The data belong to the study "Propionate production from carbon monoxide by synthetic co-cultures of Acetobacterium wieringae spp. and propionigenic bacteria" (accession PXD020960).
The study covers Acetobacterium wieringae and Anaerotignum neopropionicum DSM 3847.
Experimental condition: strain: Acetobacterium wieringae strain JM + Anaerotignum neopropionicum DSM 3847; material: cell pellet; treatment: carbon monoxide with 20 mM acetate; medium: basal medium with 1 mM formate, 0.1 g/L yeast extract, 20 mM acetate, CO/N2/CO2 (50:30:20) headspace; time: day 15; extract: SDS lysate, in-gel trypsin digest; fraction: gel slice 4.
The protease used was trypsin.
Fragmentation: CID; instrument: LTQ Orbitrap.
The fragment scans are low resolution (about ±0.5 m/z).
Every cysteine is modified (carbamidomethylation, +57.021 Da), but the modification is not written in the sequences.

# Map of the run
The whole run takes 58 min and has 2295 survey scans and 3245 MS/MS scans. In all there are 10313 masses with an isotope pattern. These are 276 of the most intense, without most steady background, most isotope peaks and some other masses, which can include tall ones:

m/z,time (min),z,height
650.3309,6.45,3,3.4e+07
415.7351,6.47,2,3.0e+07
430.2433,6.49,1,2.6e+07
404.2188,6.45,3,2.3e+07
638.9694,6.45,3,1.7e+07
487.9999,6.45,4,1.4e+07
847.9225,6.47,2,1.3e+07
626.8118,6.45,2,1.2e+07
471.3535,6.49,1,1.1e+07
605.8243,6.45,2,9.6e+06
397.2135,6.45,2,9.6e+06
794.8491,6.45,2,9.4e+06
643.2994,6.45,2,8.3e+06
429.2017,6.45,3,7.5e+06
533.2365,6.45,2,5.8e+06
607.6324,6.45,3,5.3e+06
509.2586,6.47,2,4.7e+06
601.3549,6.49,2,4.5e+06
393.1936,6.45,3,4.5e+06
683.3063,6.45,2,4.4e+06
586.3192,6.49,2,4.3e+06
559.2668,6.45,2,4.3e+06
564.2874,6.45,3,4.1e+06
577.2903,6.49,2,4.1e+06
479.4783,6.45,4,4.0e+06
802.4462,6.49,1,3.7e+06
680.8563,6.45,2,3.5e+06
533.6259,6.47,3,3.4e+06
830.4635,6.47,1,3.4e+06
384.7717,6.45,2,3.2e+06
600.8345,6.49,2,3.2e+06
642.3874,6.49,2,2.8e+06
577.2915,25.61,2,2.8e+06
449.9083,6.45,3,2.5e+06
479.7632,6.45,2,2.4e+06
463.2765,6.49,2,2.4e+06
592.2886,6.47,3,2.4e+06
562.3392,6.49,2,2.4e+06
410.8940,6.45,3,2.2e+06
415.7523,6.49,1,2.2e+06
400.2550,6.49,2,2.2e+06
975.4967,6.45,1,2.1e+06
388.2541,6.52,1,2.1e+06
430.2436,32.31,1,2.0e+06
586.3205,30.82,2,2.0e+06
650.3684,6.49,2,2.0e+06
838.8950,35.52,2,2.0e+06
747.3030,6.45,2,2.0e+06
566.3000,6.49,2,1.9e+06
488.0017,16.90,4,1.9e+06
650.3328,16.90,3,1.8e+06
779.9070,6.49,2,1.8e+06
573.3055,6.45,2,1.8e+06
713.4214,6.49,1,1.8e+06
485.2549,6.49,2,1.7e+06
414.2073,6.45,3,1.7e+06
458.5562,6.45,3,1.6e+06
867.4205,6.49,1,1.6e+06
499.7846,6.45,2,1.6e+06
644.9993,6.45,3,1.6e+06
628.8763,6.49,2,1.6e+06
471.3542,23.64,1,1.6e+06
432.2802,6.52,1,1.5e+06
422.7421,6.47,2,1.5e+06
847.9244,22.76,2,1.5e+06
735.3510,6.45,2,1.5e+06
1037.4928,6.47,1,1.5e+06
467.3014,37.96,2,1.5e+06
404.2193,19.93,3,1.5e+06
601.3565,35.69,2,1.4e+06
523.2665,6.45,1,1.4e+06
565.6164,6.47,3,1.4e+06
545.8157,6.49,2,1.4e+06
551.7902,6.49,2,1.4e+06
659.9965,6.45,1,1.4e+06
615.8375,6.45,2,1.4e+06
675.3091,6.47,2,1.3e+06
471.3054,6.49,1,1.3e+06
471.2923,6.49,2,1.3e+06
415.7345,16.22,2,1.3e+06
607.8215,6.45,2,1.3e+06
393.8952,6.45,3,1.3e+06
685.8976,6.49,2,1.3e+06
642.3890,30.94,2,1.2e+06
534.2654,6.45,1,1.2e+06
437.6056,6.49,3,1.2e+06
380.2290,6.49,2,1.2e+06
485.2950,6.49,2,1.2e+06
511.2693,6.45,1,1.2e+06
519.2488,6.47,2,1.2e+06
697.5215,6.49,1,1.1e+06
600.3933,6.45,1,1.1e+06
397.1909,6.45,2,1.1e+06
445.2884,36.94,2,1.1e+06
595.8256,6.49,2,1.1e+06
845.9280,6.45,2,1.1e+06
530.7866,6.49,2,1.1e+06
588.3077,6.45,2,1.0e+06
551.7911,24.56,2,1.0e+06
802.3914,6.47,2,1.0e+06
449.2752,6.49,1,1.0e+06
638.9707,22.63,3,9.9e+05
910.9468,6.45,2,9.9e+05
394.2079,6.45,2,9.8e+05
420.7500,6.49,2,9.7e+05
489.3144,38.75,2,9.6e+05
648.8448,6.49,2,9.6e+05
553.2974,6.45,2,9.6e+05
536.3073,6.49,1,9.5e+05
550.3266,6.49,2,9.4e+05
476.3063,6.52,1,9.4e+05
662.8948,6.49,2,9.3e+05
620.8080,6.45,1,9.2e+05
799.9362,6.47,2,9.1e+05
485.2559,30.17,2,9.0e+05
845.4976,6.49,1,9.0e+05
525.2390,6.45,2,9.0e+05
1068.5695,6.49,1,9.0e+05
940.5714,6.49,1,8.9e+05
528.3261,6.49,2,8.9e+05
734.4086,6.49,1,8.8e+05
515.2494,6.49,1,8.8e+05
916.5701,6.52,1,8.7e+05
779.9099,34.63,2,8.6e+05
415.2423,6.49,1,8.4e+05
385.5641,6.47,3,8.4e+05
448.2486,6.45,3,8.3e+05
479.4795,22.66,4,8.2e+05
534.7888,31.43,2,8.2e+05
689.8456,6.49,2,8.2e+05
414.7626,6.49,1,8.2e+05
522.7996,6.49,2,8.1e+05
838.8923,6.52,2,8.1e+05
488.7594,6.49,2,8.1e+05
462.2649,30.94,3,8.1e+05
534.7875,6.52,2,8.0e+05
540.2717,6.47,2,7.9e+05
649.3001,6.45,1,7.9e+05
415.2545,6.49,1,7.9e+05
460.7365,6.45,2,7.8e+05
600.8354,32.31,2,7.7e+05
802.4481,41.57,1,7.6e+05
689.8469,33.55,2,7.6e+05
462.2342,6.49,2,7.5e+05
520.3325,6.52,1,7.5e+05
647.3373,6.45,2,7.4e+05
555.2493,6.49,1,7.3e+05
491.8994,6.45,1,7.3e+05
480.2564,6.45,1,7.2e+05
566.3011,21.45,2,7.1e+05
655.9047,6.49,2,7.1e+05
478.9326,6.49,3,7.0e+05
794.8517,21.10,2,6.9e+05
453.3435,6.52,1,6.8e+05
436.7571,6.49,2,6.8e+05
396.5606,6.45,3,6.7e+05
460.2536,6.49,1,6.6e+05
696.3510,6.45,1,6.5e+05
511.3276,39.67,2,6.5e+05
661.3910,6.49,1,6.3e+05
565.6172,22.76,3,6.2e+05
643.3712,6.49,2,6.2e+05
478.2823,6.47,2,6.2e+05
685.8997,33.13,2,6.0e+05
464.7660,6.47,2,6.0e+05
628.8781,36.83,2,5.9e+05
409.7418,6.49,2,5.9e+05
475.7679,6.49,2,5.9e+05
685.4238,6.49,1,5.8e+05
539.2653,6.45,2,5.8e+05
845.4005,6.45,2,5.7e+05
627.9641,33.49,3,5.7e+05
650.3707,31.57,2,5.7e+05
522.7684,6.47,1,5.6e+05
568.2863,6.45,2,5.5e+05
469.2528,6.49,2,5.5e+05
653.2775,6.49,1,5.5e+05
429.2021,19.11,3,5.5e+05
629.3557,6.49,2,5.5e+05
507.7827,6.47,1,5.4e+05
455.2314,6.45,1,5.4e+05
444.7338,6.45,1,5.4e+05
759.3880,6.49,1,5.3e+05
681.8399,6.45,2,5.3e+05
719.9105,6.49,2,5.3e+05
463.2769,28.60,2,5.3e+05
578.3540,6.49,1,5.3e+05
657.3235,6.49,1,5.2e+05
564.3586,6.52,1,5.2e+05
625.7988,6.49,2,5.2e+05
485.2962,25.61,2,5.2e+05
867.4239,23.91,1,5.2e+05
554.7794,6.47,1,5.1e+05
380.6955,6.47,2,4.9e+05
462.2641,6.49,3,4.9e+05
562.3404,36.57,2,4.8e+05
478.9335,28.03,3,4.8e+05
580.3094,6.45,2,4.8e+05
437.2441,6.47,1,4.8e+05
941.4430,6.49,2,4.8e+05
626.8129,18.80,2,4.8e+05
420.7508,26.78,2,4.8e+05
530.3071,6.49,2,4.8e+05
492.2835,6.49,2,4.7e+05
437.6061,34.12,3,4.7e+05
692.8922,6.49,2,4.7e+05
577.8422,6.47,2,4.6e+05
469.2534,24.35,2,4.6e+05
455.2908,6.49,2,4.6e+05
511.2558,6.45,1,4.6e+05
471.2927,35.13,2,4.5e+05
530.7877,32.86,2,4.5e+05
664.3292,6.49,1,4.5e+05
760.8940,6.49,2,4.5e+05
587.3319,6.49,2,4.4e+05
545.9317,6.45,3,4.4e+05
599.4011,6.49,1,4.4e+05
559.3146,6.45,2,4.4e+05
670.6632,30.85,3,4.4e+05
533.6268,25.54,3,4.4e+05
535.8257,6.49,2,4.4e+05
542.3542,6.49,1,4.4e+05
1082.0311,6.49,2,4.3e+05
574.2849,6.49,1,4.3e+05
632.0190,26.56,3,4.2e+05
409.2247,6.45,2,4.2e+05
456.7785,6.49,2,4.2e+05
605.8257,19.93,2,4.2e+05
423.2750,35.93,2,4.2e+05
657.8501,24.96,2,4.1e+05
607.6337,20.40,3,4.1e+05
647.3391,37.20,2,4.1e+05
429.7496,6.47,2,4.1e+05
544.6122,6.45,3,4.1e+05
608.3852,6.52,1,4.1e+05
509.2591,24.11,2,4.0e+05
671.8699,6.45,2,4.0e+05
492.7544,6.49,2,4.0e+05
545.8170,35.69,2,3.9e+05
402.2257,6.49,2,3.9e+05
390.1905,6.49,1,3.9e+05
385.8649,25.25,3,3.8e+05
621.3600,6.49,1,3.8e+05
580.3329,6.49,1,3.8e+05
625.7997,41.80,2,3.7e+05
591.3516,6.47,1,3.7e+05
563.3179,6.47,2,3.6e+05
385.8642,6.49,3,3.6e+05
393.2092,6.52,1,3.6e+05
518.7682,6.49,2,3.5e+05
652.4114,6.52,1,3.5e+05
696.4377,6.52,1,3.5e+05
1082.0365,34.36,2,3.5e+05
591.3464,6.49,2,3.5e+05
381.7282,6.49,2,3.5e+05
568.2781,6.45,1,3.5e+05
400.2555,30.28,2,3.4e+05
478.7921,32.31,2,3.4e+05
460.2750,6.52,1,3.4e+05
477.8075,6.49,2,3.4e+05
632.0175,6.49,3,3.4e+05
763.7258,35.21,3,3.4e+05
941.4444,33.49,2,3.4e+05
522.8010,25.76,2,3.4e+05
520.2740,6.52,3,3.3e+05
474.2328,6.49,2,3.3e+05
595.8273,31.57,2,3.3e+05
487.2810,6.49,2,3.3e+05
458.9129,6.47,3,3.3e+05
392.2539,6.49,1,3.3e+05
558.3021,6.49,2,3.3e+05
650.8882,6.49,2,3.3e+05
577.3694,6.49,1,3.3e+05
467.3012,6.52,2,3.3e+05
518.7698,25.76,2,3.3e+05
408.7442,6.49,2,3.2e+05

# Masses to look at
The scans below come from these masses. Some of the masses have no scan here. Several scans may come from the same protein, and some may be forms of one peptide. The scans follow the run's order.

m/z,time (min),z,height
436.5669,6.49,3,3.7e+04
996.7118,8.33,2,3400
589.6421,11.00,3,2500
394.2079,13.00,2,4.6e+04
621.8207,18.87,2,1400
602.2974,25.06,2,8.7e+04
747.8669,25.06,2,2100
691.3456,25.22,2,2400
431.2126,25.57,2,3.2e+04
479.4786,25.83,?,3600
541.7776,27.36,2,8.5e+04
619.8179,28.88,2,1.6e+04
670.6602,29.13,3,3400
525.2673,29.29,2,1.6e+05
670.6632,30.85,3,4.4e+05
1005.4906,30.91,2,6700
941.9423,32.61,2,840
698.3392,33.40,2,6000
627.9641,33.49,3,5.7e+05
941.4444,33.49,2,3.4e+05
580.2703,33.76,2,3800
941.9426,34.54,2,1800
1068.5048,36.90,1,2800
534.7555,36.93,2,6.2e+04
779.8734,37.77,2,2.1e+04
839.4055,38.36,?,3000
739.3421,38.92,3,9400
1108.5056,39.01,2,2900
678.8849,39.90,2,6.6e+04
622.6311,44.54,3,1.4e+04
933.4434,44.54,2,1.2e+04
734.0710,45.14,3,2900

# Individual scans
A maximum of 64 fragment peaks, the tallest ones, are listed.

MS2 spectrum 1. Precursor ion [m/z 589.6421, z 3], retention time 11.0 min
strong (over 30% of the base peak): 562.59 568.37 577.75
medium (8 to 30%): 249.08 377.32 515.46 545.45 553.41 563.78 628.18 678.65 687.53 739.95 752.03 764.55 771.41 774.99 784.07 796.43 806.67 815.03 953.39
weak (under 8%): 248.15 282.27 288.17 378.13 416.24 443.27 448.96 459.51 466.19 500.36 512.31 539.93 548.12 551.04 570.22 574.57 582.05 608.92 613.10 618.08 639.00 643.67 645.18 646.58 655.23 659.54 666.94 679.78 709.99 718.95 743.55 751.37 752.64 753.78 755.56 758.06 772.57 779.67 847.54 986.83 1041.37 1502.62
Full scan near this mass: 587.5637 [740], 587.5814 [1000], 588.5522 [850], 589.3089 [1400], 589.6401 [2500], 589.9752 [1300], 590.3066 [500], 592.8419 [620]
Candidate: unassigned

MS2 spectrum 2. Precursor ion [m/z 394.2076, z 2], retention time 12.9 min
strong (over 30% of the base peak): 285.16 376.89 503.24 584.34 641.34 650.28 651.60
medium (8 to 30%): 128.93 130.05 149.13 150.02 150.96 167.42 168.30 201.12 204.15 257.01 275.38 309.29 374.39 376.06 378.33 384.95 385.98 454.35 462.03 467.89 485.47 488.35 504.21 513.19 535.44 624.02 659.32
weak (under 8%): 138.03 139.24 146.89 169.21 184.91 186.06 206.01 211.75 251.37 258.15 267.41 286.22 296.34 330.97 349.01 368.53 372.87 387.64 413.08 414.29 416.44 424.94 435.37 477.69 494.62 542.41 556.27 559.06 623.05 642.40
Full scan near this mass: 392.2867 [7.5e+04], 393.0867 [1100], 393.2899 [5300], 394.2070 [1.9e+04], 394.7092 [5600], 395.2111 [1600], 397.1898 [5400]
Candidate: HFEVAGK - 0.99
Matched peaks: y2-H2O+ (186.06) | y2+ (204.15) | y3+ (275.38) | b2+ (285.16) | y4+ (374.39) | b3+ (414.29) | y5+ (503.24) | y5+ iso1 (504.21) | b4+ (513.19) | b5+ (584.34) | b6+ (641.34) | b6+ iso1 (642.40) | y6+ (650.28)

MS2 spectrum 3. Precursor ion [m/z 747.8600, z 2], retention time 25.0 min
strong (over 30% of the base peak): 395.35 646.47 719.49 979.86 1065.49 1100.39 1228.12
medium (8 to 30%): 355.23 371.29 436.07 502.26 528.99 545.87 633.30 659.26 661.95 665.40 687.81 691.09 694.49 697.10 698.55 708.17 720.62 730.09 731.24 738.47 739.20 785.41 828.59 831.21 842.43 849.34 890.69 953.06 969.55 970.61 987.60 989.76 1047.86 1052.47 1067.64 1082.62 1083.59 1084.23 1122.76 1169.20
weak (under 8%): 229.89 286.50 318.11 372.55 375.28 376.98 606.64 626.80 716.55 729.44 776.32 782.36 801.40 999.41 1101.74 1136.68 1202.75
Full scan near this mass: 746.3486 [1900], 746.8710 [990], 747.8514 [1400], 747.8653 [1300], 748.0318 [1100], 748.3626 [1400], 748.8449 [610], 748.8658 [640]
Candidate: TAEAEGNQDAIKTF - 0.99
Matched peaks: b4-H2O+ (355.23) | y3+ (395.35) | b5+ (502.26) | y12++ (661.95) | y6+ (694.49) | precursor-H2O++ (739.20) | b8+ (801.40) | b10+ (987.60) | b11-H2O+ (1082.62) | b11-NH3+ (1083.59) | b11+ (1100.39) | y10+ (1122.76)

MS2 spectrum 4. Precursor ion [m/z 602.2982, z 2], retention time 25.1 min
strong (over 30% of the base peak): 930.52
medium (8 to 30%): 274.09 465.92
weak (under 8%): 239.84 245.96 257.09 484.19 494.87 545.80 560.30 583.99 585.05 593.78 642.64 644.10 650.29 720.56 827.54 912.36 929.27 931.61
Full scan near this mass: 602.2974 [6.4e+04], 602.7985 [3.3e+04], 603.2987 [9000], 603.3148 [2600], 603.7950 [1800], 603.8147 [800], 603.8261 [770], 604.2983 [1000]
Candidate: LCPLCGNIEK - 0.90
Matched peaks: a2+ (245.96) | b2-NH3+ (257.09) | b2+ (274.09) | y8++ (465.92) | y9++ (545.80) | y5+ (560.30) | b5+ (644.10) | y8+ (930.52) | y8+ iso1 (931.61)

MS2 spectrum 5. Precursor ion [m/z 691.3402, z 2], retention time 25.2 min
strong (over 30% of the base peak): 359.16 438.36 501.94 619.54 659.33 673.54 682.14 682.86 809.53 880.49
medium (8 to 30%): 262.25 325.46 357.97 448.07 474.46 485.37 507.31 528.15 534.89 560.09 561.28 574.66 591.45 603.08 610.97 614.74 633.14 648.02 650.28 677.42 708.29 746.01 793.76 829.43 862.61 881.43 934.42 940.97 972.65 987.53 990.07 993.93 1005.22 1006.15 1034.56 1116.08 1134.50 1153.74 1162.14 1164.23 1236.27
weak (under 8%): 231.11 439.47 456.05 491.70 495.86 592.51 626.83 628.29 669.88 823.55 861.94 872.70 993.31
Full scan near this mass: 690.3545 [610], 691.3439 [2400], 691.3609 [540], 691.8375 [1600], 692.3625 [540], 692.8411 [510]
Candidate: SGPM[Oxidation]IATM[Oxidation]LAETK - 0.99
Matched peaks: y2-NH3+ (231.11) | y3-H2O+ (359.16) | y4+ (448.07) | b5+ (501.94) | y5+ (561.28) | y11++ (619.54) | y12++ (648.02) | precursor-H2O++ (682.14) | y6+ (708.29) | y7+ (809.53) | y8+ (880.49) | y8+ iso1 (881.43) | b9+ (934.42) | b10-H2O+ (987.53) | y9+ (993.31) | b11+ (1134.50)

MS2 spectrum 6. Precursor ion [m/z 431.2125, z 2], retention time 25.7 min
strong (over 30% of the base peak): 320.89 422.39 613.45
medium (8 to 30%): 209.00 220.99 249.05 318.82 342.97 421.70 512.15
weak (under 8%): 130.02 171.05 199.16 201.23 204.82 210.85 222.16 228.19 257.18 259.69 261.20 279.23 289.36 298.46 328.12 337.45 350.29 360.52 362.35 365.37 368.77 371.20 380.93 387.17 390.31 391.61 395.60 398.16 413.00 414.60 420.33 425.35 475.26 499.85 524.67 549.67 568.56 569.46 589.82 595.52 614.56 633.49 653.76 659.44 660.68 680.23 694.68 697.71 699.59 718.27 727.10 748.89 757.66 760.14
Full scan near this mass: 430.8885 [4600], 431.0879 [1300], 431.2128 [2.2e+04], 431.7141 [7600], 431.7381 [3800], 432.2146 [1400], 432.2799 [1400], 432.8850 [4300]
Candidate: TFTFAM[Oxidation]K - 0.60; alternatively something else - 0.40
Matched peaks: a2+ (220.99) | b2+ (249.05) | b3+ (350.29) | y3+ (365.37) | precursor-H2O++ (422.39) | y4+ (512.15) | y5-H2O+ (595.52) | y5+ (613.45) | y5+ iso1 (614.56)

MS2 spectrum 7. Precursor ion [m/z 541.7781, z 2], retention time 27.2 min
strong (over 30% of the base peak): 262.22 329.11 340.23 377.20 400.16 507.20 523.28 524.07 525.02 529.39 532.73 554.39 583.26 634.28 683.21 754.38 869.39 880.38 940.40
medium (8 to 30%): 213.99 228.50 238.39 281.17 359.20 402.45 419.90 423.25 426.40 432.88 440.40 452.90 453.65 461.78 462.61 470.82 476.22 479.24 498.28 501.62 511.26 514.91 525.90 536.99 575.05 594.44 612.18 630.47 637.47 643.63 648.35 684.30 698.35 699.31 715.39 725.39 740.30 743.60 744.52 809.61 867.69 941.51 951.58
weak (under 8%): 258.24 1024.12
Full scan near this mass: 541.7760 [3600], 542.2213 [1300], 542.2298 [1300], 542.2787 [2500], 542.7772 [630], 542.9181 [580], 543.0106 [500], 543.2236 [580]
Candidate: AAADAETLHAL - 0.99
Matched peaks: b3+ (213.99) | b4+ (329.11) | y3+ (340.23) | b5+ (400.16) | y9++ (470.82) | b6-H2O+ (511.26) | b6+ (529.39) | precursor-H2O++ (532.73) | y5+ (554.39) | b7-H2O+ (612.18) | y6+ (683.21) | y6+ iso1 (684.30) | b8-H2O+ (725.39) | y7+ (754.38) | y8+ (869.39) | b9+ (880.38) | y9+ (940.40) | y9+ iso1 (941.51) | b10+ (951.58)

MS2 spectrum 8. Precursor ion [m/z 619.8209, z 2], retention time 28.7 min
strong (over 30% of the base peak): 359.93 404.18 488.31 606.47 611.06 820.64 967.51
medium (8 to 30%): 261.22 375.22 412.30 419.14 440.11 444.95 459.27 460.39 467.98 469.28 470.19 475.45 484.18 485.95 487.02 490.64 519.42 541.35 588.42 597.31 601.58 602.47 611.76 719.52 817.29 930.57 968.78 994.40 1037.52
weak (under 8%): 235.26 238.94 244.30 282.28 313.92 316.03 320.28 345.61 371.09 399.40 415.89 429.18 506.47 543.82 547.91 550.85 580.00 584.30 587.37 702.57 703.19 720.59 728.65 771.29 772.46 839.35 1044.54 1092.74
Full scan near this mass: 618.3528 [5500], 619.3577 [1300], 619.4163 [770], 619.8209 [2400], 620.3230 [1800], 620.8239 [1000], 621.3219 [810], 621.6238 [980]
Candidate: TGIM[Oxidation]TLSDLGSK - 0.99
Matched peaks: a3+ (244.30) | y4+ (404.18) | b4+ (419.14) | y5+ (519.42) | y6-H2O+ (588.42) | y6+ (606.47) | precursor-H2O++ (611.06) | y7+ (719.52) | y8+ (820.64) | b9-H2O+ (930.57) | y9+ (967.51) | b11+ (1092.74)

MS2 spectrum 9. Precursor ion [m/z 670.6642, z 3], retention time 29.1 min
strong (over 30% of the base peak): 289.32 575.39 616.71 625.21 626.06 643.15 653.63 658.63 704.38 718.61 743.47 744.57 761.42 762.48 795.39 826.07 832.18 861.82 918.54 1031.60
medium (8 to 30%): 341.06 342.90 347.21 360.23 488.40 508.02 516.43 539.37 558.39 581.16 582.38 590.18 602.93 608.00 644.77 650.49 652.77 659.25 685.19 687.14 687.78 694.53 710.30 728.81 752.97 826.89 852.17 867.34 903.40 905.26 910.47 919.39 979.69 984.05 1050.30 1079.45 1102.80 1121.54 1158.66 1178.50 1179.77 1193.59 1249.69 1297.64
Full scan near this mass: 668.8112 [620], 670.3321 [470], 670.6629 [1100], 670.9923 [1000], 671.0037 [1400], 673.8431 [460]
Candidate: KTLNNLM[Oxidation]EAFAGESQANR - 0.99
Matched peaks: y2+ (289.32) | b6++ (342.90) | y3+ (360.23) | y4+ (488.40) | b9++ (516.43) | y5+ (575.39) | b10++ or y11++ (590.18) | b11++ (625.21) | y6+ (704.38) | b13++ (718.61) | b14-H2O++ (752.97) | y7+ (761.42) | y7+ iso1 (762.48) | b15++ (826.07) | b16++ (861.82) | b17++ (918.54) | b9+ (1031.60) | b11+ (1249.69)

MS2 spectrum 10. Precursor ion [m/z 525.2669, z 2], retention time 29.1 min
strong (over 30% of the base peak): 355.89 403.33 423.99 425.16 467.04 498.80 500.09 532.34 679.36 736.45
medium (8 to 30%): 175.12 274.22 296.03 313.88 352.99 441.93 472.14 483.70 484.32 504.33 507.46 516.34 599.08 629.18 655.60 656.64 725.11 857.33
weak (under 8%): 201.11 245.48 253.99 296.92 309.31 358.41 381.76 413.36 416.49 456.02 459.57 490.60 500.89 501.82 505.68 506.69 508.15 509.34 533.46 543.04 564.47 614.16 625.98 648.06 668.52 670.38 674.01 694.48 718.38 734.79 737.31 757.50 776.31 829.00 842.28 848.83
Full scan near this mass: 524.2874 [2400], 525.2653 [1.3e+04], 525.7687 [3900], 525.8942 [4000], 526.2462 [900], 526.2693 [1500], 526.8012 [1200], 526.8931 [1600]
Candidate: EALGFEEVR - 0.99
Matched peaks: y1+ (175.12) | b2+ (201.11) | y2+ (274.22) | y3+ (403.33) | y7++ (425.16) | precursor-H2O++ (516.34) | y4+ (532.34) | y4+ iso1 (533.46) | y5+ (679.36) | y6-H2O+ (718.38) | y6+ (736.45) | y6+ iso1 (737.31) | b7+ (776.31)

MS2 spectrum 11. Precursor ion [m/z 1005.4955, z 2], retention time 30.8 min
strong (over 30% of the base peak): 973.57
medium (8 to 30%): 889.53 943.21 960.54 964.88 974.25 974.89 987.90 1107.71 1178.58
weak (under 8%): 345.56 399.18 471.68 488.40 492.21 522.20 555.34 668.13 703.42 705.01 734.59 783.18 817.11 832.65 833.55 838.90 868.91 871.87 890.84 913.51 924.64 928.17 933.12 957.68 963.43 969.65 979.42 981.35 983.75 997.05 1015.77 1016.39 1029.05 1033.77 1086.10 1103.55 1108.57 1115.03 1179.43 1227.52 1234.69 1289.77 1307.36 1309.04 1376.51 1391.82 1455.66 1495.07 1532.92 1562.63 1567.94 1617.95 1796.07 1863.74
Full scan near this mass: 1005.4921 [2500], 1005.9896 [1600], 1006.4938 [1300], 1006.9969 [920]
Candidate: TLNNLM[Oxidation]EAFAGESQANRK - 0.99
Matched peaks: y3-H2O+ (399.18) | y4+ (488.40) | y8+ (889.53) | y9+ (960.54) | b10-H2O+ (1103.55) | y10+ (1107.71) | y10+ iso1 (1108.57) | y11+ or b11+ (1178.58) | b13-H2O+ (1376.51) | y16+ (1796.07)

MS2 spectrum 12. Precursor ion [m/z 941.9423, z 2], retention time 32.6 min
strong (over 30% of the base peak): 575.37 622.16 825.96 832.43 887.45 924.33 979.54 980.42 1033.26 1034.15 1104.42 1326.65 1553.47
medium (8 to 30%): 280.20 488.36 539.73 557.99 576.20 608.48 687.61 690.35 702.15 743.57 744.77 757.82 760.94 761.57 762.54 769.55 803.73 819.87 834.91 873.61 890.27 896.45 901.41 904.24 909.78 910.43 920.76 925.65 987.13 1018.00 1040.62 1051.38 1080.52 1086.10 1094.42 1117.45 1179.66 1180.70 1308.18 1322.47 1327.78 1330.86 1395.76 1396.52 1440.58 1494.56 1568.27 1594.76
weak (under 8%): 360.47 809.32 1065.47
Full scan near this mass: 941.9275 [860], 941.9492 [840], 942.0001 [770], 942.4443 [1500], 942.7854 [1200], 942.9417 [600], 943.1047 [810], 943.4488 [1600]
Against scan 9, this peptide measures about 127.10 Da lighter. The peaks in common include scan 9's y3+, y4+ and y5+.
Candidate: TLN[Deamidated]NLM[Oxidation]EAFAGESQANR - 0.55; alternatively TLNN[Deamidated]LM[Oxidation]EAFAGESQANR - 0.40
Matched peaks for the first candidate: y3+ (360.47) | y4+ (488.36) | y5+ (575.37) | y5+ iso1 (576.20) | y15-H2O++ (825.96) | y8+ (832.43) | y15++ (834.91) | b8-NH3+ (887.45) | y9+ (979.54) | y9+ iso1 (980.42) | b9+ (1051.38) | y11+ or b11+ (1179.66) | y12+ (1326.65) | y12+ iso1 (1327.78) | b13+ (1395.76) | b15+ (1594.76)

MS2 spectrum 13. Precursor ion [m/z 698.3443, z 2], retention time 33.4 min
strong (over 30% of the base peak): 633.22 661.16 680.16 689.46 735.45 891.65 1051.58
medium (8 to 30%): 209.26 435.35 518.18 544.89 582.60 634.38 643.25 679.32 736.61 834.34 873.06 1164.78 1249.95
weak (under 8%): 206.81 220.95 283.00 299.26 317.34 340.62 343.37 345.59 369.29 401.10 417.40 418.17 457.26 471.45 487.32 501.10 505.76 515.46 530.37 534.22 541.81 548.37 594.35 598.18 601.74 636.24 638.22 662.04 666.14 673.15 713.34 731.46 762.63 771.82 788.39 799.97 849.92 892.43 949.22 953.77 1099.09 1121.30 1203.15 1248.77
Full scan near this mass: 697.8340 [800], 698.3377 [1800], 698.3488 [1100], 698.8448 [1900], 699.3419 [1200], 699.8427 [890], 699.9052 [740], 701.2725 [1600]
Candidate: CAICGVPGSSFIK - 0.95
Matched peaks: a3+ (317.34) | b4-H2O+ (487.32) | a5+ (534.22) | b6-H2O+ (643.25) | b6+ (661.16) | b6+ iso1 (662.04) | precursor-H2O++ (689.46) | y7+ (735.45) | y7+ iso1 (736.61) | y8+ (834.34) | y9+ (891.65) | y10+ (1051.58) | y11+ (1164.78) | b12+ (1249.95)

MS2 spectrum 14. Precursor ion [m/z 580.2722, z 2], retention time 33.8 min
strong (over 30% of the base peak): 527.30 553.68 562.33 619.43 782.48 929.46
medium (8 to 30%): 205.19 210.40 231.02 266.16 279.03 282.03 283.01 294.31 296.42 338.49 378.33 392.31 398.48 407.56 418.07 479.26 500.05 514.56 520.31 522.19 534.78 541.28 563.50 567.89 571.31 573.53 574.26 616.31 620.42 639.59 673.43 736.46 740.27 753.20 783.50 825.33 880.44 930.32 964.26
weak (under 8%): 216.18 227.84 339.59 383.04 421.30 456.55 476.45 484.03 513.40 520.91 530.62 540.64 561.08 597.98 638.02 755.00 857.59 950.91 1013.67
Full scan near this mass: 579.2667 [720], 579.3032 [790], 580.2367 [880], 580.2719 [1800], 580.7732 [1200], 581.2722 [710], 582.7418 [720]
Candidate: TEM[Oxidation]YPDFLK - 0.99
Matched peaks: b2+ (231.02) | y8-H2O++ (520.91) | y4+ (522.19) | b4+ (541.28) | precursor-H2O++ (571.31) | y5+ (619.43) | y5+ iso1 (620.42) | b6+ (753.20) | y6+ (782.48) | y6+ iso1 (783.50) | y7+ (929.46) | y7+ iso1 (930.32)

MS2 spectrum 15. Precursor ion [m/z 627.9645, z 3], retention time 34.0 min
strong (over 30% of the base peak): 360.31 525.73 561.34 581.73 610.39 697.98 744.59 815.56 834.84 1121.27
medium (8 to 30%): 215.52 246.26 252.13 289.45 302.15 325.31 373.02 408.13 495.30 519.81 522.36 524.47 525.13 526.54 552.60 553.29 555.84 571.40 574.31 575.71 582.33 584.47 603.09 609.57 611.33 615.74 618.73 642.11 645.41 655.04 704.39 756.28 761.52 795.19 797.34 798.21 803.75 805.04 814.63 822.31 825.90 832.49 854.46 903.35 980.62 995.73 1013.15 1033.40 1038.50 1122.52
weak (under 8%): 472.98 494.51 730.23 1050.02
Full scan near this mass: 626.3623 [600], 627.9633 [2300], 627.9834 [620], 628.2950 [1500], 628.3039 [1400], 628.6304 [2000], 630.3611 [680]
Relative to scan 9, the neutral mass is about 128.10 Da lighter. The peaks in common include that scan's y2+, y3+, y6+ and y7+. Shifted by that mass, divided by the ion's charge: that scan's b9+ to 903.35 (b8+ here), b11++ to 561.34 (b10++ here), b16++ to 797.34 (b15++ here), b17++ to 854.46 (b16++ here).
Candidate: TLNNLM[Oxidation]EAFAGESQANR - 0.99
Matched peaks: y2+ (289.45) | y3+ (360.31) | y10++ or b9++ (525.73) | b10-H2O++ (552.60) | b10++ (561.34) | b12-H2O++ (645.41) | b13++ (697.98) | y6+ (704.39) | y7+ (761.52) | b15++ (797.34) | y8+ or b7+ (832.49) | y15++ (834.84) | b16++ (854.46) | b8+ (903.35)

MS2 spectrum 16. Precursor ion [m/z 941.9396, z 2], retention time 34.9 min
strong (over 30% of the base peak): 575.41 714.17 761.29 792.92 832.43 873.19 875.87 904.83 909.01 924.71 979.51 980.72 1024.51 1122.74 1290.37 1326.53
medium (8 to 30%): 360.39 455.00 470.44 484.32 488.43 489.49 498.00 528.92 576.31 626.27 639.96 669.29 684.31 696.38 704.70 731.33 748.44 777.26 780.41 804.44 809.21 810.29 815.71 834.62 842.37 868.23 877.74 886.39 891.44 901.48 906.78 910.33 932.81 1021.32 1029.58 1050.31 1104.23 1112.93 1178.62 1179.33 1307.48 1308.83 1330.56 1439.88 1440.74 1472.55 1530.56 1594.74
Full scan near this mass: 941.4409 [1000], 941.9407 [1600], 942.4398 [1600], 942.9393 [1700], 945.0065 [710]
Against scan 9, the neutral mass is about 127.11 Da lighter. The peaks in common include scan 9's y3+, y4+, y5+ and y7+. Shifted by that mass: that scan's b11+ to 1122.74 (b10+ here).
Candidate: TLN[Deamidated]NLM[Oxidation]EAFAGESQANR - 0.60; alternatively TLNN[Deamidated]LM[Oxidation]EAFAGESQANR - 0.35
Matched peaks for the first candidate: y3+ (360.39) | y4-H2O+ (470.44) | y4+ (488.43) | y5+ (575.41) | y5+ iso1 (576.31) | y7+ (761.29) | y8+ (832.43) | b8-H2O+ (886.39) | y16++ (891.44) | precursor-H2O++ (932.81) | y9+ (979.51) | y10+ (1050.31) | b10+ (1122.74) | y12+ (1326.53) | y13+ (1439.88) | y13+ iso1 (1440.74) | b15+ (1594.74)

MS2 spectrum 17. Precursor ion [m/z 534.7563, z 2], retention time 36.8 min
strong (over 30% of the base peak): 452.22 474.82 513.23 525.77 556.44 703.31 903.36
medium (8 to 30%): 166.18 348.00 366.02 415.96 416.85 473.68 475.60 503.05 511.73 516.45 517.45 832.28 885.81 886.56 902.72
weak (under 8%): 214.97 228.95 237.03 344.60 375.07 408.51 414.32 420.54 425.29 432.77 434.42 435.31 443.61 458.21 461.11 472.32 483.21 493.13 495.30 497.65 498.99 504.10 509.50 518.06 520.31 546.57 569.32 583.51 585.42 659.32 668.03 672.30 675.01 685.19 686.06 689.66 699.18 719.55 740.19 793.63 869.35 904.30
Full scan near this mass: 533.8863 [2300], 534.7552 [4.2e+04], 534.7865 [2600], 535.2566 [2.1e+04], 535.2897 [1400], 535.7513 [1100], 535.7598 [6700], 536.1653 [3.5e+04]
Candidate: TLNNLM[Oxidation]EAF - 0.99
Matched peaks: y1+ (166.18) | b2+ (214.97) | y2+ (237.03) | y3-H2O+ (348.00) | y3+ (366.02) | b4-H2O+ (425.29) | y4+ (513.23) | precursor-H2O++ (525.77) | b5+ (556.44) | b6+ (703.31) | y6+ (740.19) | b7+ (832.28) | b8-NH3+ (886.56) | b8+ (903.36) | b8+ iso1 (904.30)

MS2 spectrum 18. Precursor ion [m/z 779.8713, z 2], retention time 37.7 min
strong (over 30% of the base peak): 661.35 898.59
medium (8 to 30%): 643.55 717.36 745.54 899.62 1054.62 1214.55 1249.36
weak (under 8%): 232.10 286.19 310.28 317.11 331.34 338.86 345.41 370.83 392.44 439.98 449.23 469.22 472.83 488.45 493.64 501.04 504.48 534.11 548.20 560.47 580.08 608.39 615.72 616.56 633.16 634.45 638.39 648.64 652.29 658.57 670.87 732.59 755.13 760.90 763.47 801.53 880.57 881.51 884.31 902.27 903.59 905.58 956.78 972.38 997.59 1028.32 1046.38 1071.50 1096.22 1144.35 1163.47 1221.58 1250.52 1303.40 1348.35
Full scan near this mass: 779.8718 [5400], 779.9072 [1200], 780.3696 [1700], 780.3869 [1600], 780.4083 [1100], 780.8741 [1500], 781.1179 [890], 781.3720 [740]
Compared with scan 13, the neutral mass is about 163.05 Da heavier. Shared peaks include scan 13's b6+. Moved by the same mass: that scan's y7+ to 898.59 (y8+ here), y8+ to 997.59 (y9+ here), y9+ to 1054.62 (y10+ here), y10+ to 1214.55 (y11+ here).
Candidate: CAICGVPGSSFIKY - 0.99
Matched peaks: y2+ (310.28) | b3+ (345.41) | b6-H2O+ (643.55) | b6+ (661.35) | y8-H2O+ (880.57) | b9-H2O+ (884.31) | y8+ (898.59) | y8+ iso1 (899.62) | b9+ (902.27) | y9+ (997.59) | y10+ (1054.62) | y11+ (1214.55) | b12+ (1249.36) | b12+ iso1 (1250.52)

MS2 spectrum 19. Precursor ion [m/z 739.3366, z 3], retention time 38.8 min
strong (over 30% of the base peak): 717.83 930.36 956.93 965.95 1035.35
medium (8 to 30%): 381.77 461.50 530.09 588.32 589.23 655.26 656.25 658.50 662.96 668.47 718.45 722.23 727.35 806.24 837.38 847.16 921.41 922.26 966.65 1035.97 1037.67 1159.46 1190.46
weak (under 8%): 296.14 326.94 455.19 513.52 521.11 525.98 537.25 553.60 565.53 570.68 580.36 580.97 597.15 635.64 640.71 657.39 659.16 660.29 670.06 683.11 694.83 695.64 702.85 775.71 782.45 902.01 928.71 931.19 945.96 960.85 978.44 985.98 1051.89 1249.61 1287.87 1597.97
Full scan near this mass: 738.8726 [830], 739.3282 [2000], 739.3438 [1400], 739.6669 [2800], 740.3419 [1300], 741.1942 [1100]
Candidate: DAVAGETHEFTEM[Oxidation]YPDFLK - 0.99
Matched peaks: y8++ (530.09) | b13++ (717.83) | y11++ (718.45) | y6+ (782.45) | y13++ (837.38) | y14++ (902.01) | y15-H2O++ (921.41) | y15++ (930.36) | y16-H2O++ (956.93) | y16++ (965.95) | b18++ (1035.35) | y9+ (1159.46)

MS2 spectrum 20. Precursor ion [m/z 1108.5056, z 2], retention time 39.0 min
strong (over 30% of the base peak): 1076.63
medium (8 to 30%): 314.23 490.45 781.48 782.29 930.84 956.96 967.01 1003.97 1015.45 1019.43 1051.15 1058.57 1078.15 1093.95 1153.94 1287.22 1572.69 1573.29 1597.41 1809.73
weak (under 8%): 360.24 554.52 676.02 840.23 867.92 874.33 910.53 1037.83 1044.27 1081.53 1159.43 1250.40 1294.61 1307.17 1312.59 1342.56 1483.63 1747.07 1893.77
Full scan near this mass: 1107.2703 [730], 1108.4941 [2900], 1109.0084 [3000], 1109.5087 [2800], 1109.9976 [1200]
Candidate: DAVAGETHEFTEM[Oxidation]YPDFLK - 0.99
Matched peaks: b8+ (781.48) | b9+ (910.53) | y15++ (930.84) | y16-H2O++ (956.96) | y17++ (1015.45) | y18++ (1051.15) | y8+ (1058.57) | y9+ (1159.43) | y12+ (1572.69) | b14+ (1597.41) | b16+ (1809.73)

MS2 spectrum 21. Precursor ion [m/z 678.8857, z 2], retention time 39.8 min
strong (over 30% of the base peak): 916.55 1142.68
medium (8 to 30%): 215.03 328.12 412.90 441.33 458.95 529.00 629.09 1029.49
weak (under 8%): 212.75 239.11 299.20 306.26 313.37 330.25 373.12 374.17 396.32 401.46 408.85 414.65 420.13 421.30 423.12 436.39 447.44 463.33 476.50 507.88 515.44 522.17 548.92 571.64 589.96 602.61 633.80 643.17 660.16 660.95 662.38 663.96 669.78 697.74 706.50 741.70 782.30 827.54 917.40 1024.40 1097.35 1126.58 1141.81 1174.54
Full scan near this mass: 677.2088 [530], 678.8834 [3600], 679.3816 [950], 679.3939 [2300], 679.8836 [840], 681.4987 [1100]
Candidate: TIILPDDLDTIK - 0.85; alternatively something else - 0.15
Matched peaks: b2+ (215.03) | b3+ (328.12) | b4+ (441.33) | y8++ (458.95) | y9++ (515.44) | y8+ (916.55) | y8+ iso1 (917.40) | y9+ (1029.49) | y10+ (1142.68)

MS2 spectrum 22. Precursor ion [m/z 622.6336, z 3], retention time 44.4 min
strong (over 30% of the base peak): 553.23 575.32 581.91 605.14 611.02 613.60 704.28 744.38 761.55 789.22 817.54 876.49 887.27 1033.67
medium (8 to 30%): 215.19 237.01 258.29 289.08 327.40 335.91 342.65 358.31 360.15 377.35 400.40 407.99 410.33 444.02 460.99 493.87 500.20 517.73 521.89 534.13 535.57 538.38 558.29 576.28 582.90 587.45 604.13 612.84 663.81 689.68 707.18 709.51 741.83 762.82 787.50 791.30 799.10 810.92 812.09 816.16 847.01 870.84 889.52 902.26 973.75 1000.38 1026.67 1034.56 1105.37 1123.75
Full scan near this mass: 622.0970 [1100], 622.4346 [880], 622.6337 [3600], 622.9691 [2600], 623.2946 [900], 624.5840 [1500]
Compared with scan 15, this peptide measures about 15.99 Da lighter. Shared peaks include scan 15's y2+, y3+, y6+ and y7+. Shifted by that mass, divided by the ion's charge: scan 15's b8+ to 887.27, b10++ to 553.23, b13++ to 689.68, b15++ to 789.22.
Candidate: TLNNLMEAFAGESQANR - 0.99
Matched peaks: b2+ (215.19) | y2+ (289.08) | y3+ (360.15) | b9++ (517.73) | b10++ (553.23) | y5-NH3+ (558.29) | y5+ (575.32) | y5+ iso1 (576.28) | b11++ (581.91) | b13++ (689.68) | y6+ (704.28) | y7+ (761.55) | b15++ (789.22) | b7+ (816.16) | b8+ (887.27) | b10+ (1105.37)

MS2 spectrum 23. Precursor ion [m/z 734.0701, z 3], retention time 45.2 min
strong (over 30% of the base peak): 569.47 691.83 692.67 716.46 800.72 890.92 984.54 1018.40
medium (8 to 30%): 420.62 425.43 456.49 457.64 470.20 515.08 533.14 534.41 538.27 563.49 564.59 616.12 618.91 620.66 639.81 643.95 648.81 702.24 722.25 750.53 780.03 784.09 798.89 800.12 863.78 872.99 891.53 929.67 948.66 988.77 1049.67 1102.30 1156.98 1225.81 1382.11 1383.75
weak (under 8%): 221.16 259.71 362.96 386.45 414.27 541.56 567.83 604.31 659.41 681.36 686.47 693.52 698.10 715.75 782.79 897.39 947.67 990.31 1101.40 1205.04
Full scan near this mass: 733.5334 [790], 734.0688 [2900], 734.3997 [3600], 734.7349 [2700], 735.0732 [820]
Candidate: TLGNAVEIPVSATFPVALGDTK - 0.90
Matched peaks: b4+ (386.45) | y4+ (420.62) | b11++ (541.56) | y7-NH3+ (686.47) | y14++ (702.24) | y8-H2O+ (782.79) | y8+ (800.72) | y17-H2O++ (863.78) | b18++ (890.92) | y9-H2O+ (929.67) | y9+ (947.67)

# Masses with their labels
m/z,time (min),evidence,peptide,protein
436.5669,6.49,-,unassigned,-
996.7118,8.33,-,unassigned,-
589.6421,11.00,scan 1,unassigned,-
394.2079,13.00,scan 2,HFEVAGK,ngr
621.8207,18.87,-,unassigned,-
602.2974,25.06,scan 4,LCPLCGNIEK,ngr
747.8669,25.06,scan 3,TAEAEGNQDAIKTF,ngr
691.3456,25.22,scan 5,SGPM[Oxidation]IATM[Oxidation]LAETK,mog
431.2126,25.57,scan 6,TFTFAM[Oxidation]K (uncertain),"ngr, if the peptide is right"
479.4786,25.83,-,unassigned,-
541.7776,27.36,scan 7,AAADAETLHAL,ngr
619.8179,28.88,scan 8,TGIM[Oxidation]TLSDLGSK,mog
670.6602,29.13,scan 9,KTLNNLM[Oxidation]EAFAGESQANR,ngr
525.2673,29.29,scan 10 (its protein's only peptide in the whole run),EALGFEEVR,Aldoketomutase (A0A1F2PE43) (rests on one peptide)
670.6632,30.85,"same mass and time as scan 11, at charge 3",TLNNLM[Oxidation]EAFAGESQANRK,ngr
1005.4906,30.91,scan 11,TLNNLM[Oxidation]EAFAGESQANRK,ngr
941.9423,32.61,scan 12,TLN[Deamidated]NLM[Oxidation]EAFAGESQANR (site uncertain),ngr
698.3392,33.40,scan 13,CAICGVPGSSFIK,ngr
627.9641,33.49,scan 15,TLNNLM[Oxidation]EAFAGESQANR,ngr
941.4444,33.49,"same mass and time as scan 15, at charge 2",TLNNLM[Oxidation]EAFAGESQANR,ngr
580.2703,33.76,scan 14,TEM[Oxidation]YPDFLK,ngr
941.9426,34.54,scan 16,TLN[Deamidated]NLM[Oxidation]EAFAGESQANR (site uncertain),ngr
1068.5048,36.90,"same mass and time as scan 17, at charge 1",TLNNLM[Oxidation]EAF,ngr
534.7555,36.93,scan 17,TLNNLM[Oxidation]EAF,ngr
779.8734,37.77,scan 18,CAICGVPGSSFIKY,ngr
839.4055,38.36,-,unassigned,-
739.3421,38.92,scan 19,DAVAGETHEFTEM[Oxidation]YPDFLK,ngr
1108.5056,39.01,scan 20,DAVAGETHEFTEM[Oxidation]YPDFLK,ngr
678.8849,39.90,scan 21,TIILPDDLDTIK,mog
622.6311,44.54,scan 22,TLNNLMEAFAGESQANR,ngr
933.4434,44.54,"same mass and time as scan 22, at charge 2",TLNNLMEAFAGESQANR,ngr
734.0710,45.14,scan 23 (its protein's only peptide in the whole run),TLGNAVEIPVSATFPVALGDTK,rbr1 (rests on one peptide)

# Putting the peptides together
- Scans 2, 3, 4, 7, 9, 11, 12, 13, 14, 15, 16, 17, 18, 19, 20 and 22: 12 peptides of Nigerythrin (ngr, A0A1F2PHY6, Acetobacterium wieringae). These scans cover residues 5-23, 45-55, 57-63, 73-105, 136-145 and 151-164 of its 164 residues. Scan 6 may belong here too.
- Scans 5, 8 and 21: 3 peptides of MogA/MoaB family molybdenum cofactor biosynthesis protein (mog, A0A1F2PCE4, Acetobacterium wieringae). These scans cover residues 4-15, 22-34 and 41-52 of its 167 residues.